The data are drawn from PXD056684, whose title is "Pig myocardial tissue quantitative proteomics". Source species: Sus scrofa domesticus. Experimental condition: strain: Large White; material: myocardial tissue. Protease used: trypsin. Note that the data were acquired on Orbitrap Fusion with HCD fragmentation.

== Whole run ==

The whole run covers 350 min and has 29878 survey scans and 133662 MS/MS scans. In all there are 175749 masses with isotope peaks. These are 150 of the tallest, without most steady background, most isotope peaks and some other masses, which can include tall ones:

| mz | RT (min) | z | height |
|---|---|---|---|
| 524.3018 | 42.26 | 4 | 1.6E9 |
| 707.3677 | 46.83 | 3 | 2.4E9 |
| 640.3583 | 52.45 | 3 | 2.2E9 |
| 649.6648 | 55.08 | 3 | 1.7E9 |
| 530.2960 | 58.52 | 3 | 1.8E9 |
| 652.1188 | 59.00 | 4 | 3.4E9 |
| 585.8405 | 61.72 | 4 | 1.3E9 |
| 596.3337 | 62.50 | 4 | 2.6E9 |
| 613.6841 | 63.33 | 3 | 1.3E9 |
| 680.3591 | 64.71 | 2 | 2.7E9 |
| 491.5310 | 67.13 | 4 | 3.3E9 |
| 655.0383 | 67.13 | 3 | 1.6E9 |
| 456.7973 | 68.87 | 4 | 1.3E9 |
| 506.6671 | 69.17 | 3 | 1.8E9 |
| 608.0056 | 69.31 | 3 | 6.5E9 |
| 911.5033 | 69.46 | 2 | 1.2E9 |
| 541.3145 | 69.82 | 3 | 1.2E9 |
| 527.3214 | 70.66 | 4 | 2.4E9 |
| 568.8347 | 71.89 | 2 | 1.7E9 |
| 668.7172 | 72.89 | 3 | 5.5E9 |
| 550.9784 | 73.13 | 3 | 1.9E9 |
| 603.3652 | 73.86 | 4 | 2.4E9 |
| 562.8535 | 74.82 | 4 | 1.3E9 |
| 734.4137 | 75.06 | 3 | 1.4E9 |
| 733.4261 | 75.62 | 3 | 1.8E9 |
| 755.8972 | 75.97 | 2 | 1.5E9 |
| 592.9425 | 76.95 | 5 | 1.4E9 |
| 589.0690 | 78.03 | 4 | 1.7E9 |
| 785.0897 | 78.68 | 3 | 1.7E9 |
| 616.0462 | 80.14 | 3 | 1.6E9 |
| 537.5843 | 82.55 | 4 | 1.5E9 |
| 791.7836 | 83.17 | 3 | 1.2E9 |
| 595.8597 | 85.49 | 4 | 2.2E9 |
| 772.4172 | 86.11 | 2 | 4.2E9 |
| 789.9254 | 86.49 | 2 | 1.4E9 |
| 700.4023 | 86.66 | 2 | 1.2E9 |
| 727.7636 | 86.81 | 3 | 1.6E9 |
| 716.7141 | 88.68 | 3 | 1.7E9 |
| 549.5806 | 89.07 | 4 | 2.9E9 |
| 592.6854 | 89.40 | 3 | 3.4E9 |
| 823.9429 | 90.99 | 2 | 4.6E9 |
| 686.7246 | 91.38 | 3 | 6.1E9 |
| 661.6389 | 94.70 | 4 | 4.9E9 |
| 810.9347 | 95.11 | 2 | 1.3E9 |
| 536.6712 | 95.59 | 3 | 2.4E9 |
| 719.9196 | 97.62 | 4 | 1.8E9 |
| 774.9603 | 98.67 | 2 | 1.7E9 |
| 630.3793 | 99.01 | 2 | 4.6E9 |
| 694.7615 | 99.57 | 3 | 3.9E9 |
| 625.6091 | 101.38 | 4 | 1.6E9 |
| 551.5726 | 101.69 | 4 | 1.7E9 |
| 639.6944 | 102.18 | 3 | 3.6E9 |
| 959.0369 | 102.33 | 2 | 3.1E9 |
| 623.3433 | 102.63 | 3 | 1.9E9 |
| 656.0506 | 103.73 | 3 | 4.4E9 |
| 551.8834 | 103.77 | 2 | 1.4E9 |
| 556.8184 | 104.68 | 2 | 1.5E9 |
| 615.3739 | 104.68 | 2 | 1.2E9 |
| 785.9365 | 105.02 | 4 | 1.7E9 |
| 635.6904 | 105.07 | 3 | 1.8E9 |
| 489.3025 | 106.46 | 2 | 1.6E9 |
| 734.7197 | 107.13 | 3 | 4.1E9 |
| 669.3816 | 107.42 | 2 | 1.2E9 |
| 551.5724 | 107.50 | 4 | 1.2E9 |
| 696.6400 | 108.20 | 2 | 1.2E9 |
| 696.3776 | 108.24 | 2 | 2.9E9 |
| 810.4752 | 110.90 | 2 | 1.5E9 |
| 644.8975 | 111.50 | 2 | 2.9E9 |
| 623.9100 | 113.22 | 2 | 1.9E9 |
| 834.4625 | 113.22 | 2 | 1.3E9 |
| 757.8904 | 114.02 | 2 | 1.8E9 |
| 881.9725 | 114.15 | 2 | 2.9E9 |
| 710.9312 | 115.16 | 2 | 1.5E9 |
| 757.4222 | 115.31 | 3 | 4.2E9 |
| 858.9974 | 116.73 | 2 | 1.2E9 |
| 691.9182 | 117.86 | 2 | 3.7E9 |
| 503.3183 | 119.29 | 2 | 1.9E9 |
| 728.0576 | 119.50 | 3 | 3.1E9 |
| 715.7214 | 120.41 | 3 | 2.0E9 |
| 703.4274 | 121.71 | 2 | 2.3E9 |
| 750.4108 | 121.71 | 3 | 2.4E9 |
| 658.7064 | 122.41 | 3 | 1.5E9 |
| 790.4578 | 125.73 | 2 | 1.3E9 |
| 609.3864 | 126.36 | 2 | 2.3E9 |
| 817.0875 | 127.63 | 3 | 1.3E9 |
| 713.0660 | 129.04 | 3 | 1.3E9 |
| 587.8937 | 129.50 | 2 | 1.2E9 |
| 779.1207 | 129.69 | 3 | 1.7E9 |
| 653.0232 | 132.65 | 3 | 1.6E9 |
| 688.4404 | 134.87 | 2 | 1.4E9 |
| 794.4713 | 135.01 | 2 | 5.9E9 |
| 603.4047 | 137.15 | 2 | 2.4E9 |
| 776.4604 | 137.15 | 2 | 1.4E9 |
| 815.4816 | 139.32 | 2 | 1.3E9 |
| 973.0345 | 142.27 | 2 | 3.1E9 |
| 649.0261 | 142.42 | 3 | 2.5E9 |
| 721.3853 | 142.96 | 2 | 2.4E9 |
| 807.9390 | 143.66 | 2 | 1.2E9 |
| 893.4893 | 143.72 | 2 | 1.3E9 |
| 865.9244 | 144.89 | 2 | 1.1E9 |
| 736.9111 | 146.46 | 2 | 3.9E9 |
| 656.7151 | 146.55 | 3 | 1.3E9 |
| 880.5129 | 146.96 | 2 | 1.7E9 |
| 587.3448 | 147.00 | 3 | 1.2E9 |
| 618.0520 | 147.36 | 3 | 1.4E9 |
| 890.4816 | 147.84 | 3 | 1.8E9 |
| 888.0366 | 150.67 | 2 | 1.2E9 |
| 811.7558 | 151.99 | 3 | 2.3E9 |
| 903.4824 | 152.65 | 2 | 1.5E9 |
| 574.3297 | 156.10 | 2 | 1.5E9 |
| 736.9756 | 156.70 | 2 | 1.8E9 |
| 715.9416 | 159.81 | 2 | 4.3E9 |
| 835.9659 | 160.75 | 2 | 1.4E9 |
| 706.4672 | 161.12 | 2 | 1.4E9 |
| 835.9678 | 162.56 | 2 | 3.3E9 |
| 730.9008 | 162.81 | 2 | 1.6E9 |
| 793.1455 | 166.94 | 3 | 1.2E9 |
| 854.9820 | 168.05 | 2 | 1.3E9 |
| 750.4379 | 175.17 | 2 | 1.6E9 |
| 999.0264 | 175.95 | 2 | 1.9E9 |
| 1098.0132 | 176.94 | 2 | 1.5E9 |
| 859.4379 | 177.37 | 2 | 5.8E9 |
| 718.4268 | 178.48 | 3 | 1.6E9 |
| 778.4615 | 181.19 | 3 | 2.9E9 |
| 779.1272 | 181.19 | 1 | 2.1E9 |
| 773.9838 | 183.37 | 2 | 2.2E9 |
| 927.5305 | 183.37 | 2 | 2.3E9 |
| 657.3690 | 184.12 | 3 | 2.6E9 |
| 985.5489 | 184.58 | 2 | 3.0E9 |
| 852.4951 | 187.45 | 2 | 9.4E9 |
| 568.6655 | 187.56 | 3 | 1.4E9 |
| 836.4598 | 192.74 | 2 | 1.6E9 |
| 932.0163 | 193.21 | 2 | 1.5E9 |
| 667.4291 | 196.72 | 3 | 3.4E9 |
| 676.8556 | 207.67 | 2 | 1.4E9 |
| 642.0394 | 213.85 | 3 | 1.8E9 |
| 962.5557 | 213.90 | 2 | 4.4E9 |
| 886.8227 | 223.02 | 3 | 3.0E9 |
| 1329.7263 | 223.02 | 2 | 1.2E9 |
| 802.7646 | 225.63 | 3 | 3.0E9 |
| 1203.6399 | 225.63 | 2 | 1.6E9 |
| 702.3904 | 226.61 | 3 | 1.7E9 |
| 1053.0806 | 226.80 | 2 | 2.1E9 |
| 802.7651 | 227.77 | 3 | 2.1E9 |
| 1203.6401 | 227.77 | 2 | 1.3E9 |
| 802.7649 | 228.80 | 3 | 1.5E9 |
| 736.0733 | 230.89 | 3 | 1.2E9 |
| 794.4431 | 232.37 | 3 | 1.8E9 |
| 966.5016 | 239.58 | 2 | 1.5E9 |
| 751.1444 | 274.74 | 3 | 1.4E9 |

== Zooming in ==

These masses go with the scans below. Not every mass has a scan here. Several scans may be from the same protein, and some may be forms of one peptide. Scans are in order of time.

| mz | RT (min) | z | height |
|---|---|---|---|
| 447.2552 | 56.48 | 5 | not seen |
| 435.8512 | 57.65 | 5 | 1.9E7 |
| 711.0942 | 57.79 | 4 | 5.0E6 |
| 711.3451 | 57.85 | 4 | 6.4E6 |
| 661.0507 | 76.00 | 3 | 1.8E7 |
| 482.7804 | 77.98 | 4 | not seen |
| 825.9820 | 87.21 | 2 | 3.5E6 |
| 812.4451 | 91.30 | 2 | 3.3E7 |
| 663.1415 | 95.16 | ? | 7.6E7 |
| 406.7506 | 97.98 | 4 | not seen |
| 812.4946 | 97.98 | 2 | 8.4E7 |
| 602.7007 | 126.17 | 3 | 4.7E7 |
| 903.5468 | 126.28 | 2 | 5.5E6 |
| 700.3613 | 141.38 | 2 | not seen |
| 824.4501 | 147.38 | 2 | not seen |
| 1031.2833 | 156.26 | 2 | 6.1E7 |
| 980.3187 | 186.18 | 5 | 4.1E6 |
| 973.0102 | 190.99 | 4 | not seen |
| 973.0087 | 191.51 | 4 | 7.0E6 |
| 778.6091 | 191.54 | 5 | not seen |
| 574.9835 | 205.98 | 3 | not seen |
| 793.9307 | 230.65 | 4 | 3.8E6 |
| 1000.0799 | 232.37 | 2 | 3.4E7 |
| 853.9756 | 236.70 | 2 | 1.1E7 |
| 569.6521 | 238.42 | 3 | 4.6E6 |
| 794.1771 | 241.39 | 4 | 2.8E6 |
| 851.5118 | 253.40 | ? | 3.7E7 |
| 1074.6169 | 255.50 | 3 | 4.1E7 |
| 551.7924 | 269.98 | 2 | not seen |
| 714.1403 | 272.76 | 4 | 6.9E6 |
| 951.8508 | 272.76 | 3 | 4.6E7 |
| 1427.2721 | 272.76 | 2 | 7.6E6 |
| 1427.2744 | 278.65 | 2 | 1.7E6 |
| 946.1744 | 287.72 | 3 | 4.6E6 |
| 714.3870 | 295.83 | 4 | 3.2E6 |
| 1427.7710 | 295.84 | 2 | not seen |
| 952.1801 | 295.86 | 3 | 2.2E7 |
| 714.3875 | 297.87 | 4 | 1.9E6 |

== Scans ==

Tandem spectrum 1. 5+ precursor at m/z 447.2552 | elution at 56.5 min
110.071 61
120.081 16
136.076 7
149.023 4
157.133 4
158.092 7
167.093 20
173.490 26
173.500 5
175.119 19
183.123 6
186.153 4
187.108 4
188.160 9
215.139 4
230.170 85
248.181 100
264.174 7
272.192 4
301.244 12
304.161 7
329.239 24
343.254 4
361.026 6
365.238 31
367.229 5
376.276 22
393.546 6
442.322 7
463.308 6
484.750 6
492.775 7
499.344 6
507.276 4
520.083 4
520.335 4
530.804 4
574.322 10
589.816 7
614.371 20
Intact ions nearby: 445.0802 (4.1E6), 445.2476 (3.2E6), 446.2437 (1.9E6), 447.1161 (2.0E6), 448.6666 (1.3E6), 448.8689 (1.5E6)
Call: [+229.1629]-VLGDVIEVH[+57.0215]GK[+229.1629]HEER, probability 55%; or [+229.1629]-VLGDVIEVHGK[+229.1629]H[+57.0215]EER, probability 20%; or none of these, probability 25%
The site of the modification is ambiguous.
Ion assignments, taking the likeliest candidate: 110.07 immonium H; 158.09 y1-NH3; 175.12 y1; 230.17 intact tag; 301.24 a1; 304.16 y2; 329.24 b1; 393.55 y7^3; 442.32 b2; 492.78 y6^2; 499.34 b3; 507.28 y10^3; 589.82 y7^2; 614.37 b4

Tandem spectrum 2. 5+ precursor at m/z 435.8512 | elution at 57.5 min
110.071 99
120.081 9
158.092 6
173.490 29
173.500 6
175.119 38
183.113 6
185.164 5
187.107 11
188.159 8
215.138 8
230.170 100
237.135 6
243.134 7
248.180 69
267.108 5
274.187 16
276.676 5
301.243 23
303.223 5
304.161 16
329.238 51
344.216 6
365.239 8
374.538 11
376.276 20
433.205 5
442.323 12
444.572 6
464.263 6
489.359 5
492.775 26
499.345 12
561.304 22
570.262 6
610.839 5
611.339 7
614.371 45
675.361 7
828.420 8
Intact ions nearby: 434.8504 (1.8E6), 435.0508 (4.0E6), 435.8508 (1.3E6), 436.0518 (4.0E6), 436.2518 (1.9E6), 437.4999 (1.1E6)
Call: [+229.1629]-VLGDVIEVHGK[+229.1629]HEER, probability 99%
Ion assignments: 110.07 immonium H; 158.09 y1-NH3; 175.12 y1; 215.14 internal-IE-CO; 230.17 intact tag; 237.14 internal-VH; 243.13 internal-IE; 267.11 internal-HE; 301.24 a1; 304.16 y2; 329.24 b1; 374.54 y7^3; 433.21 y3; 442.32 b2; 464.26 y5^2; 492.78 y6^2; 499.35 b3; 561.30 y7^2; 570.26 y4; 610.84 y8^2; 611.34 y8^2 M+1; 614.37 b4; 675.36 y9^2

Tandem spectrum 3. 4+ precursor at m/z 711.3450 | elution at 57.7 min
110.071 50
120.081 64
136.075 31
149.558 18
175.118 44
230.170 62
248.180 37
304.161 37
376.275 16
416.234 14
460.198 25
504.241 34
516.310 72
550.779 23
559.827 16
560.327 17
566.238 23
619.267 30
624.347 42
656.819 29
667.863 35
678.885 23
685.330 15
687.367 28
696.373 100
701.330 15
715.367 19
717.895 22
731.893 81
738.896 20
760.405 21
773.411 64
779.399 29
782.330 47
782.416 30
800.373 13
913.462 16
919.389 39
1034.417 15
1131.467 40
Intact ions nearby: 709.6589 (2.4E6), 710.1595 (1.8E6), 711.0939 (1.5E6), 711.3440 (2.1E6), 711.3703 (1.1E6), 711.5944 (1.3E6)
Call: [+229.1629]-K[+229.1629]ISEDSESGATFPDHYDAEER isolated at M+1, probability 99%
Ion assignments: 110.07 immonium H; 120.08 immonium F; 136.08 immonium Y; 175.12 y1; 230.17 intact tag; 304.16 y2; 460.20 y7^2; 504.24 y4; 516.31 b5^2; 559.83 b6^2; 560.33 b6^2 M+1; 566.24 y9^2; 619.27 y5; 624.35 b7^2; 667.86 b8^2; 687.37 b9-H2O^2; 696.37 b9^2; 731.89 b10^2; 773.41 b11-H2O^2; 782.33 y6; 782.42 b11^2; 919.39 y7; 1034.42 y8; 1131.47 y9

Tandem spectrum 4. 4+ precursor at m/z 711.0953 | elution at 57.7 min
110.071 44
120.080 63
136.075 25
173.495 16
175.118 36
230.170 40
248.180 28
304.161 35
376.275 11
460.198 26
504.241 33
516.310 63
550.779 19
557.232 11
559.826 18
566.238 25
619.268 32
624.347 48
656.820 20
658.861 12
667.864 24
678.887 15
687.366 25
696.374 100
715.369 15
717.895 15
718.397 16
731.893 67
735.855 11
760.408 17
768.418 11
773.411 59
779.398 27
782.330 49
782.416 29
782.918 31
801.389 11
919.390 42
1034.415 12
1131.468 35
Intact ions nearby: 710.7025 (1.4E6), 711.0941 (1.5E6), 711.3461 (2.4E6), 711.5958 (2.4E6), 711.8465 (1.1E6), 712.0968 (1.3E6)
Call: [+229.1629]-K[+229.1629]ISEDSESGATFPDHYDAEER, probability 99%
Ion assignments: 110.07 immonium H; 120.08 immonium F; 136.08 immonium Y; 175.12 y1; 230.17 intact tag; 304.16 y2; 460.20 y7^2; 504.24 y4; 516.31 b5^2; 557.23 y9-H2O^2; 559.83 b6^2; 566.24 y9^2; 619.27 y5; 624.35 b7^2; 658.86 b8-H2O^2; 667.86 b8^2; 687.37 b9-H2O^2; 696.37 b9^2; 731.89 b10^2; 773.41 b11-H2O^2; 782.33 y6; 782.42 b11^2; 782.92 b11^2 M+1; 919.39 y7; 1034.42 y8; 1131.47 y9

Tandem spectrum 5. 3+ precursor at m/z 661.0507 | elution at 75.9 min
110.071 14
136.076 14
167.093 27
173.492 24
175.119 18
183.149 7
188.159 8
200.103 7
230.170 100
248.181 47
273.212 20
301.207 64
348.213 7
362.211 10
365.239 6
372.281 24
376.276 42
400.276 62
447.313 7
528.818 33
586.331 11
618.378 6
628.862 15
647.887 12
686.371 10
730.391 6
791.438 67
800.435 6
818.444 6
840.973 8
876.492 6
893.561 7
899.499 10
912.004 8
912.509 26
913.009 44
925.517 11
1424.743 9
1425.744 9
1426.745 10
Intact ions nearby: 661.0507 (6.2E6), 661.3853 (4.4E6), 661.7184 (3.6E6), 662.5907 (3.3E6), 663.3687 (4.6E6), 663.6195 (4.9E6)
Call: [+229.1629]-AVPLAEDYC[+57.0215]K[+229.1629]K[+229.1629], probability 99%
Ion assignments: 136.08 immonium Y; 230.17 intact tag; 273.21 a1; 301.21 b1; 372.28 a2; 376.28 y1; 400.28 b2; 528.82 y4^2; 586.33 y5^2; 686.37 y7^2; 791.44 y9^2; 840.97 y10^2; 893.56 y3; 925.52 b7

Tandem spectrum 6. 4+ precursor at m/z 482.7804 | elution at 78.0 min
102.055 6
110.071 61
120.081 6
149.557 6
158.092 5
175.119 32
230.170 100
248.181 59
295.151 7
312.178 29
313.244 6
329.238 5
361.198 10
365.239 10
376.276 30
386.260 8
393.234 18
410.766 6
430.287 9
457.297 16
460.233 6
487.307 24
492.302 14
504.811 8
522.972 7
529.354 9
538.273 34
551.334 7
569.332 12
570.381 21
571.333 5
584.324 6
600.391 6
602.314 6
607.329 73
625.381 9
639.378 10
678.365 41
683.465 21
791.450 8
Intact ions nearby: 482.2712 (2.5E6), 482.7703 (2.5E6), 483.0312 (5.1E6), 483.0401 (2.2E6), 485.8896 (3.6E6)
Call: [+229.1629]-YVDALEK[+229.1629]LPEHR, probability 99%
Ion assignments: 102.06 immonium E; 110.07 immonium H; 158.09 y1-NH3; 175.12 y1; 230.17 intact tag; 295.15 y2-NH3; 312.18 y2; 365.24 a1; 393.23 b1; 487.31 internal-EK[+229.1629]; 492.30 b2; 504.81 y6^2; 538.27 y4; 569.33 y7^2; 600.39 internal-LEK[+229.1629]; 607.33 b3; 639.38 b7^2; 678.37 b4; 791.45 b5

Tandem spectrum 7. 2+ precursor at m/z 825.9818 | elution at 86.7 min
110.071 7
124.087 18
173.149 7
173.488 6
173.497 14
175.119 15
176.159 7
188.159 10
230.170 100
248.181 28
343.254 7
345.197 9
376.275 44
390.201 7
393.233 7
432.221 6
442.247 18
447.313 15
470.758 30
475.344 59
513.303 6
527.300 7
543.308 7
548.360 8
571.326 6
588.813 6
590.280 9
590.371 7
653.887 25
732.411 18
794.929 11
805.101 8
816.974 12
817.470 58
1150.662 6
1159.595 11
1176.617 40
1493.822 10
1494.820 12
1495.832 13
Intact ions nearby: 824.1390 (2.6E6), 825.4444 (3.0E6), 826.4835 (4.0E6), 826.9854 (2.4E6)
Call: [+229.1629]-DRFSVNLDVK[+229.1629], probability 99%
Ion assignments: 230.17 intact tag; 345.20 b1; 376.28 y1; 475.34 y2; 588.81 b8^2; 590.37 y3; 653.89 y9^2; 816.97 precursor-H2O^2; 817.47 precursor-NH3^2; 1150.66 y8; 1159.60 b8-NH3; 1176.62 b8

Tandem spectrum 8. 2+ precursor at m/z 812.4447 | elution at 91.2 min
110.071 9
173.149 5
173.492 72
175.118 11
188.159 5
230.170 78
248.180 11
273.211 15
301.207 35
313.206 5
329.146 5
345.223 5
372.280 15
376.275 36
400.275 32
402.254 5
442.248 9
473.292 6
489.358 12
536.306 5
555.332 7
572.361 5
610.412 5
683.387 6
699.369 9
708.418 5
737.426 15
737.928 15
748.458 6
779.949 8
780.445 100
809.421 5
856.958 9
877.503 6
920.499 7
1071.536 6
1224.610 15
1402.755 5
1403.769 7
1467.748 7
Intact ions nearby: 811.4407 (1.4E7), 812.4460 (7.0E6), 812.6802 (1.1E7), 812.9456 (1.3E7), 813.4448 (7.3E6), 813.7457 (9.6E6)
Relative to scan 5, the neutral mass is about 357.26 Da lighter. Shared peaks include scan 5's b1, b2 and y1. Shifted by that mass: that scan's y3 to 536.31 (y2 here).
Call: [+229.1629]-AVPLAEDYC[+57.0215]K[+229.1629], probability 99%
Ion assignments: 230.17 intact tag; 273.21 a1; 301.21 b1; 372.28 a2; 376.28 y1; 400.28 b2; 536.31 y2; 610.41 b4; 699.37 y3; 1224.61 y8

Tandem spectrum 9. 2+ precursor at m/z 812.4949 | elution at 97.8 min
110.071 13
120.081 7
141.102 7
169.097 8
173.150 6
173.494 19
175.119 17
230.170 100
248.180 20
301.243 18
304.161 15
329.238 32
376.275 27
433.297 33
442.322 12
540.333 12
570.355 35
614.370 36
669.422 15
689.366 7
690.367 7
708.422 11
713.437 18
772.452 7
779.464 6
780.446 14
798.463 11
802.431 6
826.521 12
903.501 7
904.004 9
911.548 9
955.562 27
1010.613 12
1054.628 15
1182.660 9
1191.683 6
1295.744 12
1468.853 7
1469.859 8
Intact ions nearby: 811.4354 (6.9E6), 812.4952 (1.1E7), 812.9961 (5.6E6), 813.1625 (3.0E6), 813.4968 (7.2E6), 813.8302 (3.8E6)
Relative to scan 2, the neutral mass is about 551.24 Da lighter. Shared peaks include that scan's b1, b2 and b4.
Call: [+229.1629]-VLGDVIEVHGK[+229.1629], probability 99%
Ion assignments: 110.07 immonium H; 230.17 intact tag; 301.24 a1; 329.24 b1; 376.28 y1; 433.30 y2; 442.32 b2; 570.36 y3; 614.37 b4; 669.42 y4; 713.44 b5; 780.45 y5-H2O; 798.46 y5; 826.52 b6; 911.55 y6; 955.56 b7; 1010.61 y7; 1054.63 b8; 1182.66 y9; 1191.68 b9; 1295.74 y10

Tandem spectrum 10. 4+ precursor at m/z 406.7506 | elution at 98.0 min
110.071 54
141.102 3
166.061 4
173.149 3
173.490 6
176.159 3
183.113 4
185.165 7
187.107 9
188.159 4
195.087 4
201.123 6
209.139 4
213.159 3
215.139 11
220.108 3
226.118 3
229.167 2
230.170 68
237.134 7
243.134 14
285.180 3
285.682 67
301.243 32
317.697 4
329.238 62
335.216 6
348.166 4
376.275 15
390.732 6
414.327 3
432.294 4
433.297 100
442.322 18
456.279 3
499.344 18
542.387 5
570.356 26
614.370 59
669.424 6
Same neutral mass as scan 9, in a different charge state and at about the same time. Recurring here: that scan's b1, b2, b4, y1, y2, y3 and y4.
Call: [+229.1629]-VLGDVIEVHGK[+229.1629], probability 99%
Ion assignments: 110.07 immonium H; 185.17 internal-VI-CO; 195.09 internal-HG; 209.14 internal-VH-CO; 213.16 internal-VI; 215.14 internal-IE-CO; 230.17 intact tag; 237.13 internal-VH; 243.13 internal-IE; 285.68 y3^2; 301.24 a1; 329.24 b1; 335.22 y4^2; 376.28 y1; 390.73 y5-H2O^2; 414.33 a2; 433.30 y2; 442.32 b2; 456.28 y6^2; 499.34 b3; 570.36 y3; 614.37 b4; 669.42 y4

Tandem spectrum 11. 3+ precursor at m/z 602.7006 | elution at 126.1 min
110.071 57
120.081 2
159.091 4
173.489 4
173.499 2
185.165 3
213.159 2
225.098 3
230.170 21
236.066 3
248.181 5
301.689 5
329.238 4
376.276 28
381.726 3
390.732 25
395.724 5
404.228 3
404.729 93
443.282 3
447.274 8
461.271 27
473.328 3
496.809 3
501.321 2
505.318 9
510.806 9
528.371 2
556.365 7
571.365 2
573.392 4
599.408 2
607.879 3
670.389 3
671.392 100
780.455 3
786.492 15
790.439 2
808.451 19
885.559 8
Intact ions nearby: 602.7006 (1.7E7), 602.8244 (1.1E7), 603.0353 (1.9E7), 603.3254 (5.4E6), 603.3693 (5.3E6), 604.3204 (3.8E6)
Call: [+229.1629]-VGGLDHLVLAPEK[+229.1629], probability 99%
Ion assignments: 110.07 immonium H; 185.17 internal-LV-CO; 213.16 internal-LV; 230.17 intact tag; 301.69 y3^2; 329.24 b1; 376.28 y1; 395.72 b6-H2O^2; 404.73 b6^2; 443.28 b3; 461.27 b7^2; 505.32 y2; 510.81 b8^2; 528.37 a4; 556.37 b4; 671.39 b5; 780.46 a6; 786.49 y5; 790.44 b6-H2O; 808.45 b6; 885.56 y6

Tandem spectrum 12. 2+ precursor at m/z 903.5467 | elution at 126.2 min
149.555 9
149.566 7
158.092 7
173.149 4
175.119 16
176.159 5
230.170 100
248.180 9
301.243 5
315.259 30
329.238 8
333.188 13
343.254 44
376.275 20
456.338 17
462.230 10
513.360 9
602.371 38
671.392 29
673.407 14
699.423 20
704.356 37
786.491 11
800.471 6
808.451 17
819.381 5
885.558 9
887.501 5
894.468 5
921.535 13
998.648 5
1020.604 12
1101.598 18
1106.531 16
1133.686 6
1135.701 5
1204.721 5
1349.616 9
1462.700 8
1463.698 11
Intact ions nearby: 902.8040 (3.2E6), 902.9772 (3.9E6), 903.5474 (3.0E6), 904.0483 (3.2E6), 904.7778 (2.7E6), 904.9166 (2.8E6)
The same neutral mass as scan 11, in a different charge state and at about the same time. Shared peaks include that scan's b1, b5, b6, y1, y5 and y6.
Call: [+229.1629]-VGGLDHLVLAPEK[+229.1629], probability 99%
Ion assignments: 230.17 intact tag; 301.24 a1; 329.24 b1; 376.28 y1; 602.37 y3; 671.39 b5; 673.41 y4; 786.49 y5; 808.45 b6; 885.56 y6; 921.54 b7; 998.65 y7; 1020.60 b8; 1133.69 b9; 1135.70 y8; 1204.72 b10
Probable co-eluting peptide: [+229.1629]-ILGADTSVDLEETGR/2 at m/z 902.98, with 175.12 y1; 333.19 y3; 456.34 b2; 462.23 y4; 513.36 b3; 699.42 b5; 704.36 y6; 800.47 b6; 819.38 y7; 887.50 b7; 1101.60 b9; 1106.53 y10; 1349.62 y13; 1462.70 y14

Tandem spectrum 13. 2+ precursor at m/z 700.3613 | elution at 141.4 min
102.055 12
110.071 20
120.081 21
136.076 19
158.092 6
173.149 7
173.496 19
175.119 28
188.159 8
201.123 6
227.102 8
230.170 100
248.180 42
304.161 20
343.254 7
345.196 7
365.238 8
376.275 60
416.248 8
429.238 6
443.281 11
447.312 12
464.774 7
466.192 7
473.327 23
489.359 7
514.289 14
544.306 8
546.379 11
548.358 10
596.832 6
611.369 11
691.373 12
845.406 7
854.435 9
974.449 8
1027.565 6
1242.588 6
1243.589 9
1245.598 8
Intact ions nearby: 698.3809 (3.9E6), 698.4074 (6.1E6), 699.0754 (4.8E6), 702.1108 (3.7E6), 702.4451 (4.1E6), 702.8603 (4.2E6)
Call: [+229.1629]-WQFYLEER, probability 99%
Ion assignments: 102.06 immonium E; 120.08 immonium F; 136.08 immonium Y; 158.09 y1-NH3; 175.12 y1; 230.17 intact tag; 304.16 y2; 416.25 b1; 544.31 b2; 691.37 b3; 854.44 b4

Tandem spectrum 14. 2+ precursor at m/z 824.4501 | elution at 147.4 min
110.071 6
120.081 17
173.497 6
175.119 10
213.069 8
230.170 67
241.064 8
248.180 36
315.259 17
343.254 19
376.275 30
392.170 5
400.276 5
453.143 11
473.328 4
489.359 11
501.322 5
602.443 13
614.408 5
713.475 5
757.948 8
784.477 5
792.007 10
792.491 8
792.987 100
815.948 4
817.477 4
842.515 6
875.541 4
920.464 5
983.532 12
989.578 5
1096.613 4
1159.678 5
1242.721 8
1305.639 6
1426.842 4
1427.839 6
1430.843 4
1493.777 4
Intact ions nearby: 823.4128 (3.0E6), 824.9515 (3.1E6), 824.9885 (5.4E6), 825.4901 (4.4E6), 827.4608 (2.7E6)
Call: [+229.1629]-LGTLVEVSVEC[+57.0215]GR, probability 99%
Ion assignments: 175.12 y1; 230.17 intact tag; 315.26 a1; 343.25 b1; 392.17 y3; 400.28 b2; 473.33 a3; 501.32 b3; 614.41 b4; 713.48 b5; 842.52 b6; 1305.64 y12

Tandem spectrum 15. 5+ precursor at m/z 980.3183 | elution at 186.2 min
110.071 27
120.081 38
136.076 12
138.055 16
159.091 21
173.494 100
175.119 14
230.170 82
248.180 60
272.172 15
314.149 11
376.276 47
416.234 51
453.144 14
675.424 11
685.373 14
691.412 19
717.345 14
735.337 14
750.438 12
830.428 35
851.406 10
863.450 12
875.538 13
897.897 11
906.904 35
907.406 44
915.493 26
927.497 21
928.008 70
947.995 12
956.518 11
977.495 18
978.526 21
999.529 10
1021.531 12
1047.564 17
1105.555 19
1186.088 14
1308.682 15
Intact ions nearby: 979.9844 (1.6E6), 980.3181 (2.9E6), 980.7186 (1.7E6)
Call: [+229.1629]-ADPATIEGC[+57.0215]SQLK[+229.1629]PDNYLLAWHTPFNDK[+229.1629]GSGFGAATK[+229.1629] isolated at M+3, probability 85%; or none of these, probability 15%
Ion assignments: 110.07 immonium H; 120.08 immonium F; 136.08 immonium Y; 159.09 immonium W; 230.17 intact tag; 376.28 y1; 416.23 b2; 685.37 b5; 691.41 y10^2; 915.49 b13^2; 927.50 b7; 928.01 y14^2; 978.53 y15^2; 1021.53 b15^2; 1308.68 b20^2

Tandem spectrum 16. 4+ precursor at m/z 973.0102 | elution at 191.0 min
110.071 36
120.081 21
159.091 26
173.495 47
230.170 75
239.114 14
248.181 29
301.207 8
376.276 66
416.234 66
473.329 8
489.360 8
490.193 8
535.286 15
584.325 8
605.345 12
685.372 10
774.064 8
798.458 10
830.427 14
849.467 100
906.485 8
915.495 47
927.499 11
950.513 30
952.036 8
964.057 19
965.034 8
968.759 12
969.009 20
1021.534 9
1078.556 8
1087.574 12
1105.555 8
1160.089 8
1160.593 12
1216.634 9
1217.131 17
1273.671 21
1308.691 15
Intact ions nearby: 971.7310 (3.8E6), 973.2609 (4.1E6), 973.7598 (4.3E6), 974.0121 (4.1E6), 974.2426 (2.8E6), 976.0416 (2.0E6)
Call: [+229.1629]-ADPATIEGC[+57.0215]SQLK[+229.1629]PDNYLLAWHTPFNDK[+229.1629], probability 99%
Ion assignments: 110.07 immonium H; 120.08 immonium F; 159.09 immonium W; 230.17 intact tag; 239.11 internal-HT; 301.21 b1; 376.28 y1; 416.23 b2; 490.19 internal-PDNY; 535.29 y7-H2O^2; 584.33 b4; 605.35 y3; 685.37 b5; 798.46 b6; 849.47 y5; 906.49 b13-H2O^2; 915.50 b13^2; 927.50 b7; 950.51 y6; 968.76 precursor-NH3^4; 969.01 precursor-NH3^4 M+1; 1021.53 b15^2; 1078.56 b16^2; 1087.57 y7; 1160.09 b17^2; 1160.59 b17^2 M+1; 1216.63 b18^2; 1217.13 b18^2 M+1; 1308.69 b20^2

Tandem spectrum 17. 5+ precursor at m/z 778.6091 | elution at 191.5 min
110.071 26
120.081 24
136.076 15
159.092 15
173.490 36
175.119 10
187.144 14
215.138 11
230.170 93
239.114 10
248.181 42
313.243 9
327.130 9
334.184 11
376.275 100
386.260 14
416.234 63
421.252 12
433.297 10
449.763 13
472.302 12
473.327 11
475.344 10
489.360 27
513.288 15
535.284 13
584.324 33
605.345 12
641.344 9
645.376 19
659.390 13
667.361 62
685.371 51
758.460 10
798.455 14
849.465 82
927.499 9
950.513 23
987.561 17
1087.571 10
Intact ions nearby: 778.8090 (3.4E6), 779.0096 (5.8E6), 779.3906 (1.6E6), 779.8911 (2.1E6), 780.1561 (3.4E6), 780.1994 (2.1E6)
Same neutral mass as scan 16, at another charge. Shared peaks include that scan's b5, b6, b7, y1, y3, y5, y6 and y7.
Call: [+229.1629]-ADPATIEGC[+57.0215]SQLK[+229.1629]PDNYLLAWHTPFNDK[+229.1629], probability 90%
Ion assignments: 110.07 immonium H; 120.08 immonium F; 136.08 immonium Y; 159.09 immonium W; 187.14 internal-TI-CO; 215.14 internal-TI; 230.17 intact tag; 239.11 internal-HT; 327.13 internal-PDN; 376.28 y1; 416.23 b2; 513.29 b3; 535.28 y7-H2O^2; 584.32 b4; 605.35 y3; 667.36 b5-H2O; 685.37 b5; 798.46 b6; 849.47 y5; 927.50 b7; 950.51 y6; 1087.57 y7

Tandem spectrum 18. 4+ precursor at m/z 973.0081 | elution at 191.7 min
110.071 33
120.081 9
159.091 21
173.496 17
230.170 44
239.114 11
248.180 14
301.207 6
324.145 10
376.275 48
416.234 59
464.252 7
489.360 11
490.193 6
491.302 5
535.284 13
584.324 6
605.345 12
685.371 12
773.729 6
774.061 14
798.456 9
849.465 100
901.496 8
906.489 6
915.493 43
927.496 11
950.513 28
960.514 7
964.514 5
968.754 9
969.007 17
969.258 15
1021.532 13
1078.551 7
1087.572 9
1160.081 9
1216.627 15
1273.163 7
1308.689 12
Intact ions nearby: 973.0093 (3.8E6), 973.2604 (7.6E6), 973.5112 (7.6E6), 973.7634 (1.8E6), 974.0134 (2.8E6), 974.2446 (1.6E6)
Same neutral mass as scan 17, at another charge and at about the same time. Recurring here: scan 17's b5, b6, b7, y1, y3, y5, y6 and y7.
Call: [+229.1629]-ADPATIEGC[+57.0215]SQLK[+229.1629]PDNYLLAWHTPFNDK[+229.1629], probability 99%
Ion assignments: 110.07 immonium H; 120.08 immonium F; 159.09 immonium W; 230.17 intact tag; 239.11 internal-HT; 301.21 b1; 324.15 internal-WH; 376.28 y1; 416.23 b2; 490.19 internal-PDNY; 491.30 y2; 535.28 y7-H2O^2; 584.32 b4; 605.35 y3; 685.37 b5; 798.46 b6; 849.47 y5; 906.49 b13-H2O^2; 915.49 b13^2; 927.50 b7; 950.51 y6; 968.75 precursor-NH3^4; 969.01 precursor-NH3^4 M+1; 969.26 precursor-NH3^4 M+2; 1021.53 b15^2; 1078.55 b16^2; 1087.57 y7; 1160.08 b17^2; 1216.63 b18^2; 1273.16 b19^2; 1308.69 b20^2

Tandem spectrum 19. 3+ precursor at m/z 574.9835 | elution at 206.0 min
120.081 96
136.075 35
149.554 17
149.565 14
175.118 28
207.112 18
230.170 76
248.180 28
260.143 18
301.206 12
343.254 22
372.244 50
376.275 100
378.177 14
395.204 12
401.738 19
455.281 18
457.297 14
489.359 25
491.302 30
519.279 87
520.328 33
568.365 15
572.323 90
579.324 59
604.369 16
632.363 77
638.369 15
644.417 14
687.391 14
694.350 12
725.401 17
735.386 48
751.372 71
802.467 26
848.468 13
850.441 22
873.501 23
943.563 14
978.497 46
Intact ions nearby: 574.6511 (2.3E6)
Call: [+229.1629]-AAM[+15.9949]LLGAVGDALGYR, probability 99%
Ion assignments: 136.08 immonium Y; 175.12 y1; 230.17 intact tag; 301.21 b1; 372.24 b2; 378.18 y3-NH3; 395.20 y3; 455.28 b3-CH4SO; 519.28 b3; 568.37 b4-CH4SO; 579.32 y5; 604.37 a4; 632.36 b4; 694.35 y6; 751.37 y7; 802.47 b6; 850.44 y8; 873.50 b7; 978.50 y10

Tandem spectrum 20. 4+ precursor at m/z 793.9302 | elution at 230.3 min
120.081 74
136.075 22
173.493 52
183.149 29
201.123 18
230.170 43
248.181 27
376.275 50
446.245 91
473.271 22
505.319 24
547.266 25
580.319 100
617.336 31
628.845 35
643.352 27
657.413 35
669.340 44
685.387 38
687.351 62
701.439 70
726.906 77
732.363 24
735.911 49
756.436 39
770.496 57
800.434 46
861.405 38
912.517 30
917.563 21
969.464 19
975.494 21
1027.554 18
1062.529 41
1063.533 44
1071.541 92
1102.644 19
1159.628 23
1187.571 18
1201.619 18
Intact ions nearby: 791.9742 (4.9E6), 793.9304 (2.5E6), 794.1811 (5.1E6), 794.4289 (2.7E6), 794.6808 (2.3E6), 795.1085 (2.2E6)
Call: [+229.1629]-YRIPADVDPLTITSSLSSDGVLTVNGPR, probability 90%
Ion assignments: 136.08 immonium Y; 230.17 intact tag; 473.27 b6^2; 580.32 b8^2; 628.85 b9^2; 643.35 y6; 685.39 b10^2; 726.91 b11-H2O^2; 735.91 b11^2; 756.44 y7; 1027.55 y10; 1159.63 b8; 1201.62 y12
Probable co-eluting peptide: [+229.1629]-LLSNLFANYAGADTPVEK[+229.1629]/3 at m/z 794.44, with 376.28 y1; 505.32 y2; 657.41 b4; 701.44 y4; 770.50 b5; 917.56 b6; 1102.64 b8

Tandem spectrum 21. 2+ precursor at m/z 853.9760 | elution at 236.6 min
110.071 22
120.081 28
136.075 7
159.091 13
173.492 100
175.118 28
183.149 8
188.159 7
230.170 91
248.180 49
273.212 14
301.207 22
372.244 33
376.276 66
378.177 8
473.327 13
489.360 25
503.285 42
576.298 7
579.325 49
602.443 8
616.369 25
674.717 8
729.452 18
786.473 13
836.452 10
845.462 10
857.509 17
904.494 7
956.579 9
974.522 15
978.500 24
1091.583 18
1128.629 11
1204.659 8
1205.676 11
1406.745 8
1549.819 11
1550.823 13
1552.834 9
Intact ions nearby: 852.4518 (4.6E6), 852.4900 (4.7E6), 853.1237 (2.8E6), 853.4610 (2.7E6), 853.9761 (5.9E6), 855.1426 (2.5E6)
Against scan 19, this peptide measures about 15.99 Da lighter. The peaks in common include scan 19's b1, b2, y1, y5 and y10. Moved by the same mass: scan 19's b3 to 503.29, b4 to 616.37, b6 to 786.47, b7 to 857.51.
Call: [+229.1629]-AAMLLGAVGDALGYR, probability 99%
Ion assignments: 136.08 immonium Y; 175.12 y1; 230.17 intact tag; 273.21 a1; 301.21 b1; 372.24 b2; 378.18 y3-NH3; 503.29 b3; 579.33 y5; 616.37 b4; 729.45 b5; 786.47 b6; 845.46 precursor-NH3^2; 857.51 b7; 956.58 b8; 978.50 y10; 1091.58 y11; 1128.63 b10; 1204.66 y12; 1406.75 y14

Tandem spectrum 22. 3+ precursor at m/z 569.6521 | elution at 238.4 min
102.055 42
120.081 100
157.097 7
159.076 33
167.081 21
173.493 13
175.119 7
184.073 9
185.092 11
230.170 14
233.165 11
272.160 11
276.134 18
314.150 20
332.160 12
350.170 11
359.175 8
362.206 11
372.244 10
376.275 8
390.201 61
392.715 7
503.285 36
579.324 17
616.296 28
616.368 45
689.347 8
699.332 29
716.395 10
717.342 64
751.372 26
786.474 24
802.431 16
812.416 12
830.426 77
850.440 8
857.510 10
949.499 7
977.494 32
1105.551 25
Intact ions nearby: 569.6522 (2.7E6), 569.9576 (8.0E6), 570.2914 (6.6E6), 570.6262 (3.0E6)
Same neutral mass as scan 21, in a different charge state, but 2 min later. Recurring here: scan 21's b2, b3, b4, b6, b7, y1 and y5.
Call: [+229.1629]-AAMLLGAVGDALGYR, probability 99%
Ion assignments: 175.12 y1; 230.17 intact tag; 372.24 b2; 503.29 b3; 579.32 y5; 616.37 b4; 751.37 y7; 786.47 b6; 850.44 y8; 857.51 b7

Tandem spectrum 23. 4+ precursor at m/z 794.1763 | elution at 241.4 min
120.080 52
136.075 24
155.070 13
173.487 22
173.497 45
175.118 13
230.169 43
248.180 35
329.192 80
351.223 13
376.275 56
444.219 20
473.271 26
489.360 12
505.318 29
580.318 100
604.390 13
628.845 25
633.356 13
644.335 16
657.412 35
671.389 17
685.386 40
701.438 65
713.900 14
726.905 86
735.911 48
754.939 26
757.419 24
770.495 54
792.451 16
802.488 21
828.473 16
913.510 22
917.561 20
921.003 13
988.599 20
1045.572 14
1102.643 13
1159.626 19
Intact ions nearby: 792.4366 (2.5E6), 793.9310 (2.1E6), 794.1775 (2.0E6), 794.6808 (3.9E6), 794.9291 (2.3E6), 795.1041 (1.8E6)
Against scan 20, this peptide measures about 0.98 Da heavier. The peaks in common include that scan's b6^2, b8, b8^2, b9^2, b10^2 and b11^2. Moved by the same mass: scan 20's y6 to 644.34, y7 to 757.42.
Call: [+229.1629]-YRIPADVDPLTITSSLSSDGVLTVN[+0.9840]GPR, probability 90%
Ion assignments: 136.08 immonium Y; 175.12 y1; 230.17 intact tag; 329.19 y3; 444.22 y4; 473.27 b6^2; 580.32 b8^2; 628.85 b9^2; 644.34 y6; 685.39 b10^2; 726.91 b11-H2O^2; 735.91 b11^2; 757.42 y7; 792.45 b12^2; 913.51 y9; 921.00 b15-H2O^2; 1159.63 b8

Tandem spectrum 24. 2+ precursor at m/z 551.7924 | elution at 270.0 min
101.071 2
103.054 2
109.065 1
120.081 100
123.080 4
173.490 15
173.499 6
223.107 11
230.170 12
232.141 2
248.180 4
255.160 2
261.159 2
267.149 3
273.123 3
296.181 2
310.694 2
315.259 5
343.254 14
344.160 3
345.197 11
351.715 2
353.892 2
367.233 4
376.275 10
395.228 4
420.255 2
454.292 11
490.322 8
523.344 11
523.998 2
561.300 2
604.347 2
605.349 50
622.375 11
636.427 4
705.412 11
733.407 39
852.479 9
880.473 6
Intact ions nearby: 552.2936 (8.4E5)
Call: [+229.1629]-LFDQFFG, probability 95%
Ion assignments: 101.07 immonium Q; 120.08 immonium F; 223.11 y2; 230.17 intact tag; 315.26 a1; 343.25 b1; 490.32 b2; 605.35 b3; 705.41 a4; 733.41 b4; 852.48 a5; 880.47 b5

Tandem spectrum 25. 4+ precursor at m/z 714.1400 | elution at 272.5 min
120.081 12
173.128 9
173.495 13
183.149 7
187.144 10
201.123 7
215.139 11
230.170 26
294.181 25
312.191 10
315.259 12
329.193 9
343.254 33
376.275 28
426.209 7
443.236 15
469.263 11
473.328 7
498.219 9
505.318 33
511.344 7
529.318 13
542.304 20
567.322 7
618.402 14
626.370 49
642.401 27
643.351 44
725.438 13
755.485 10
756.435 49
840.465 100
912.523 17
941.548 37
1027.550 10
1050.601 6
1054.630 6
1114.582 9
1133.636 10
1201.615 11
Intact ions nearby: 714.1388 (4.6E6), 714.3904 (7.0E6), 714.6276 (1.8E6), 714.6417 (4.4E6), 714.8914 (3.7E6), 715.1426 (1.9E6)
Compared with scan 20, this peptide measures about 319.16 Da lighter. Recurring here: that scan's y6, y7, y10 and y12. Shifted by that mass: that scan's b8 to 840.47 (b6 here).
Call: [+229.1629]-IPADVDPLTITSSLSSDGVLTVNGPR, probability 99%
Ion assignments: 173.13 internal-SL-CO; 187.14 internal-LT-CO; 201.12 internal-SL; 215.14 internal-LT; 230.17 intact tag; 294.18 internal-PLT-H2O; 312.19 internal-PLT; 315.26 a1; 329.19 y3; 343.25 b1; 426.21 y4-NH3; 443.24 y4; 498.22 internal-PADVD; 511.34 b3; 542.30 y5; 626.37 b4; 643.35 y6; 725.44 b5; 756.44 y7; 840.47 b6; 912.52 y9; 1027.55 y10; 1050.60 b8; 1114.58 y11; 1133.64 b9-H2O; 1201.62 y12

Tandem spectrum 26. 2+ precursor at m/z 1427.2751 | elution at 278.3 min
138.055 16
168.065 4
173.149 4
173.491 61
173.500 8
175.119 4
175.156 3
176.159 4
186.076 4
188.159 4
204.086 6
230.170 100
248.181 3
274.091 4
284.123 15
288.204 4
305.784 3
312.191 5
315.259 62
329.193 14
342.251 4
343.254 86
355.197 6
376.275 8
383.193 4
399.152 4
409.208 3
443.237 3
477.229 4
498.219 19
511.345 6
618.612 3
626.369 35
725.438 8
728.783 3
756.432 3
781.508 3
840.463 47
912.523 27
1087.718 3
Same neutral mass as scan 25, at another charge, but 6 min later. Recurring here: that scan's b3, b4, b5, b6, y3, y4, y7 and y9.
Call: [+229.1629]-IPADVDPLTITSSLSSDGVLTVNGPR, probability 90%
Ion assignments: 175.12 y1; 230.17 intact tag; 284.12 internal-PAD; 312.19 internal-PLT; 315.26 a1; 329.19 y3; 343.25 b1; 383.19 internal-PADV; 443.24 y4; 498.22 internal-PADVD; 511.35 b3; 626.37 b4; 725.44 b5; 756.43 y7; 840.46 b6; 912.52 y9

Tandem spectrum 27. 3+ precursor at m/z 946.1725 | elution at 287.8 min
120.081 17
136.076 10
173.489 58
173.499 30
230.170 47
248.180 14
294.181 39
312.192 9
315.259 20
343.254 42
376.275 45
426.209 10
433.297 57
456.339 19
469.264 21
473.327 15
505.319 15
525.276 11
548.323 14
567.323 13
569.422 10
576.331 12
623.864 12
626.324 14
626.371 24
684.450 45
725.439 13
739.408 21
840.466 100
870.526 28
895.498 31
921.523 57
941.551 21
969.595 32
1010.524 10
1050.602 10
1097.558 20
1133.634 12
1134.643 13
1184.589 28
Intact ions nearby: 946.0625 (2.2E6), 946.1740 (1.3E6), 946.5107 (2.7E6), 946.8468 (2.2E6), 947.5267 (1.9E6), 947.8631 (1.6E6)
Compared with scan 25, the neutral mass is about 17.04 Da lighter. Recurring here: scan 25's b1, b4, b5, b6 and b8. Moved by the same mass: scan 25's y4 to 426.21, y5 to 525.28, y6 to 626.32, y7 to 739.41, y9 to 895.50.
Call: [+229.1629]-IPADVDPLTITSSLSSDGVLTVN[-17.0265]GPR, probability 70%; or none of these, probability 30%
Ion assignments: 230.17 intact tag; 294.18 internal-PLT-H2O; 312.19 internal-PLT; 315.26 a1; 343.25 b1; 426.21 y4; 525.28 y5; 626.32 y6; 626.37 b4; 725.44 b5; 739.41 y7; 840.47 b6; 895.50 y9; 1010.52 y10; 1050.60 b8; 1097.56 y11; 1133.63 b9-H2O; 1134.64 b9-H2O M+1; 1184.59 y12

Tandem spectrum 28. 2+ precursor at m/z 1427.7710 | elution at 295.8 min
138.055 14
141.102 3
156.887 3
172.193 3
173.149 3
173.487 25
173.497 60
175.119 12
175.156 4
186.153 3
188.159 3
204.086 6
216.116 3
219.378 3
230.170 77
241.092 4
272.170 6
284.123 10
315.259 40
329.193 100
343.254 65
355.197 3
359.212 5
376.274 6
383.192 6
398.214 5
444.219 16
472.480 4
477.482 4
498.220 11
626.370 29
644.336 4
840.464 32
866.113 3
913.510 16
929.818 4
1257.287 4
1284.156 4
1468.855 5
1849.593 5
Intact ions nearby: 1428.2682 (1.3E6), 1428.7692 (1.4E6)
Compared with scan 26, this peptide measures about 0.99 Da heavier. Shared peaks include that scan's b1, b4, b6, y1 and y3. Moved by the same mass: that scan's y4 to 444.22, y9 to 913.51.
Call: [+229.1629]-IPADVDPLTITSSLSSDGVLTVN[+0.9840]GPR, probability 90%
Ion assignments: 175.12 y1; 230.17 intact tag; 272.17 y2; 284.12 internal-PAD; 315.26 a1; 329.19 y3; 343.25 b1; 383.19 internal-PADV; 444.22 y4; 498.22 internal-PADVD; 626.37 b4; 644.34 y6; 840.46 b6; 913.51 y9

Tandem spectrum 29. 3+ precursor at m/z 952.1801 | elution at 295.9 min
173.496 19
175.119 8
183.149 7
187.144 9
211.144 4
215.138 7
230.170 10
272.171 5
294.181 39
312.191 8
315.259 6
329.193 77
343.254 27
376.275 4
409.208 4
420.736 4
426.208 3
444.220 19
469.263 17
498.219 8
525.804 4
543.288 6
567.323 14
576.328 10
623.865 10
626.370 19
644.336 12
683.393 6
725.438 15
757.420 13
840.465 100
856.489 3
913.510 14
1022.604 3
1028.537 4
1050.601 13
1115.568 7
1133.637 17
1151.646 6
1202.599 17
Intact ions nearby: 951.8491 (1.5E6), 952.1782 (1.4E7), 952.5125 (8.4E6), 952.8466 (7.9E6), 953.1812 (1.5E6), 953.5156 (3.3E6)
The same neutral mass as scan 28, at another charge and at about the same time. Recurring here: that scan's b4, b6, y1, y2, y3, y4, y6 and y9.
Call: [+229.1629]-IPADVDPLTITSSLSSDGVLTVN[+0.9840]GPR, probability 99%
Ion assignments: 175.12 y1; 183.15 internal-PL-CO; 187.14 internal-LT-CO; 211.14 internal-PL; 215.14 internal-LT; 230.17 intact tag; 272.17 y2; 294.18 internal-PLT-H2O; 312.19 internal-PLT; 315.26 a1; 329.19 y3; 343.25 b1; 426.21 y4-H2O; 444.22 y4; 498.22 internal-PADVD; 543.29 y5; 626.37 b4; 644.34 y6; 725.44 b5; 757.42 y7; 840.47 b6; 856.49 y8; 913.51 y9; 1022.60 a8; 1028.54 y10; 1050.60 b8; 1115.57 y11; 1133.64 b9-H2O; 1151.65 b9; 1202.60 y12

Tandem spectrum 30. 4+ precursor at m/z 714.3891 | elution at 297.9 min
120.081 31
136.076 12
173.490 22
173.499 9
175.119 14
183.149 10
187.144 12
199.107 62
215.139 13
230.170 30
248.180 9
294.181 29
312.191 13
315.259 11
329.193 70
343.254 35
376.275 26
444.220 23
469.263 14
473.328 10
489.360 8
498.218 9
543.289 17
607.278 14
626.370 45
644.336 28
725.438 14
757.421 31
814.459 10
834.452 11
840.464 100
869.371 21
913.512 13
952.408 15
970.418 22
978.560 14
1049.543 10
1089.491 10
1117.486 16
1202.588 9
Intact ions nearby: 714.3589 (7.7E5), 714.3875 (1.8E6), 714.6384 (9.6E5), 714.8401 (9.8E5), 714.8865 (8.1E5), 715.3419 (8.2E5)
Same neutral mass as scan 28, in a different charge state, but 2 min later. Shared peaks include that scan's b1, b4, b6, y1, y3, y4, y6 and y9.
Call: [+229.1629]-IPADVDPLTITSSLSSDGVLTVN[+0.9840]GPR, probability 90%
Ion assignments: 175.12 y1; 187.14 internal-LT-CO; 215.14 internal-LT; 230.17 intact tag; 294.18 internal-PLT-H2O; 312.19 internal-PLT; 315.26 a1; 329.19 y3; 343.25 b1; 444.22 y4; 498.22 internal-PADVD; 543.29 y5; 626.37 b4; 644.34 y6; 725.44 b5; 757.42 y7; 840.46 b6; 913.51 y9

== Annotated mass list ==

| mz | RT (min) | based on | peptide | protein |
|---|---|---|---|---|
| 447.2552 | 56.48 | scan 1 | [+229.1629]-VLGDVIEVH[+57.0215]GK[+229.1629]HEER (uncertain) | CRYAB, if the peptide is right |
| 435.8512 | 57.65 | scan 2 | [+229.1629]-VLGDVIEVHGK[+229.1629]HEER | CRYAB |
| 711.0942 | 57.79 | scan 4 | [+229.1629]-K[+229.1629]ISEDSESGATFPDHYDAEER | ADPRHL1 |
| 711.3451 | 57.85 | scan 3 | [+229.1629]-K[+229.1629]ISEDSESGATFPDHYDAEER isolated at M+1 | ADPRHL1 |
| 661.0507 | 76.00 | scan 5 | [+229.1629]-AVPLAEDYC[+57.0215]K[+229.1629]K[+229.1629] | ADPRHL1 |
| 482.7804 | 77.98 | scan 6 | [+229.1629]-YVDALEK[+229.1629]LPEHR | ADPRHL1 |
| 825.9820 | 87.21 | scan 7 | [+229.1629]-DRFSVNLDVK[+229.1629] | CRYAB |
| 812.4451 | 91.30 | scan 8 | [+229.1629]-AVPLAEDYC[+57.0215]K[+229.1629] | ADPRHL1 |
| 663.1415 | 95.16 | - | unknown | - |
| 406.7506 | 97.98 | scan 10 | [+229.1629]-VLGDVIEVHGK[+229.1629] | CRYAB |
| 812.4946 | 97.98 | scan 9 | [+229.1629]-VLGDVIEVHGK[+229.1629] | CRYAB |
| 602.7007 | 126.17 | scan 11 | [+229.1629]-VGGLDHLVLAPEK[+229.1629] | ADPRHL1 |
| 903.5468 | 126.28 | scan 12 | [+229.1629]-VGGLDHLVLAPEK[+229.1629] | ADPRHL1 |
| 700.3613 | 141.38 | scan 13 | [+229.1629]-WQFYLEER | ADPRHL1 |
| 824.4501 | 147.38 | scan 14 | [+229.1629]-LGTLVEVSVEC[+57.0215]GR | ADPRHL1 |
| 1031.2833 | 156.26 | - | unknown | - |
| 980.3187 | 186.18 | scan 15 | [+229.1629]-ADPATIEGC[+57.0215]SQLK[+229.1629]PDNYLLAWHTPFNDK[+229.1629]GSGFGAATK[+229.1629] isolated at M+3 | ADPRHL1 |
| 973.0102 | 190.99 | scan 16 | [+229.1629]-ADPATIEGC[+57.0215]SQLK[+229.1629]PDNYLLAWHTPFNDK[+229.1629] | ADPRHL1 |
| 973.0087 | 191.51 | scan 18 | [+229.1629]-ADPATIEGC[+57.0215]SQLK[+229.1629]PDNYLLAWHTPFNDK[+229.1629] | ADPRHL1 |
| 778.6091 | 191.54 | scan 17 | [+229.1629]-ADPATIEGC[+57.0215]SQLK[+229.1629]PDNYLLAWHTPFNDK[+229.1629] | ADPRHL1 |
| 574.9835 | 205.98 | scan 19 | [+229.1629]-AAM[+15.9949]LLGAVGDALGYR | ADPRHL1 |
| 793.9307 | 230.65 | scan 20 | [+229.1629]-YRIPADVDPLTITSSLSSDGVLTVNGPR | CRYAB |
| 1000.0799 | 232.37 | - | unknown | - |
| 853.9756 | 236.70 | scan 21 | [+229.1629]-AAMLLGAVGDALGYR | ADPRHL1 |
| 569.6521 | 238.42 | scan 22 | [+229.1629]-AAMLLGAVGDALGYR | ADPRHL1 |
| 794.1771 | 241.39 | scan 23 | [+229.1629]-YRIPADVDPLTITSSLSSDGVLTVN[+0.9840]GPR | CRYAB |
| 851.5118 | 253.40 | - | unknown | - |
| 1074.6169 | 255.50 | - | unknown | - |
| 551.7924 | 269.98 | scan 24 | [+229.1629]-LFDQFFG | CRYAB (or a close relative) |
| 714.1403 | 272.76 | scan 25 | [+229.1629]-IPADVDPLTITSSLSSDGVLTVNGPR | CRYAB |
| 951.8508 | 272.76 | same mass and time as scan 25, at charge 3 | [+229.1629]-IPADVDPLTITSSLSSDGVLTVNGPR | CRYAB |
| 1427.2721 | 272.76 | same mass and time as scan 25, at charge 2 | [+229.1629]-IPADVDPLTITSSLSSDGVLTVNGPR | CRYAB |
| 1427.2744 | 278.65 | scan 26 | [+229.1629]-IPADVDPLTITSSLSSDGVLTVNGPR | CRYAB |
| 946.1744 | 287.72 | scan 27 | [+229.1629]-IPADVDPLTITSSLSSDGVLTVN[-17.0265]GPR (uncertain) | CRYAB, if the peptide is right |
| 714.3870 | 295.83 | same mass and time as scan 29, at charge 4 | [+229.1629]-IPADVDPLTITSSLSSDGVLTVN[+0.9840]GPR | CRYAB |
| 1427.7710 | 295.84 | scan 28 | [+229.1629]-IPADVDPLTITSSLSSDGVLTVN[+0.9840]GPR | CRYAB |
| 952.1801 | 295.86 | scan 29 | [+229.1629]-IPADVDPLTITSSLSSDGVLTVN[+0.9840]GPR | CRYAB |
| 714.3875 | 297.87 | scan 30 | [+229.1629]-IPADVDPLTITSSLSSDGVLTVN[+0.9840]GPR | CRYAB |

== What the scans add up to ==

- Scans 2, 7, 9, 10, 20, 23, 24, 25, 26, 28, 29 and 30: 6 peptides of Alpha-crystallin B chain (CRYAB, Q7M2W6). These scans cover residues 23-29, 73-82, 93-107 and 122-149 of its 175 residues. 1 of the peptides could also come from a close relative. Scans 1 and 27 may belong here too.
- Scans 3, 4, 5, 6, 8, 11, 12, 13, 14, 15, 16, 17, 18, 19, 21 and 22: 10 peptides of Inactive ADP-ribosyltransferase ARH2 (ADPRHL1, A0A4X1U197). These scans cover residues 6-20, 40-52, 87-135, 149-161, 199-209 and 228-256 of its 354 residues.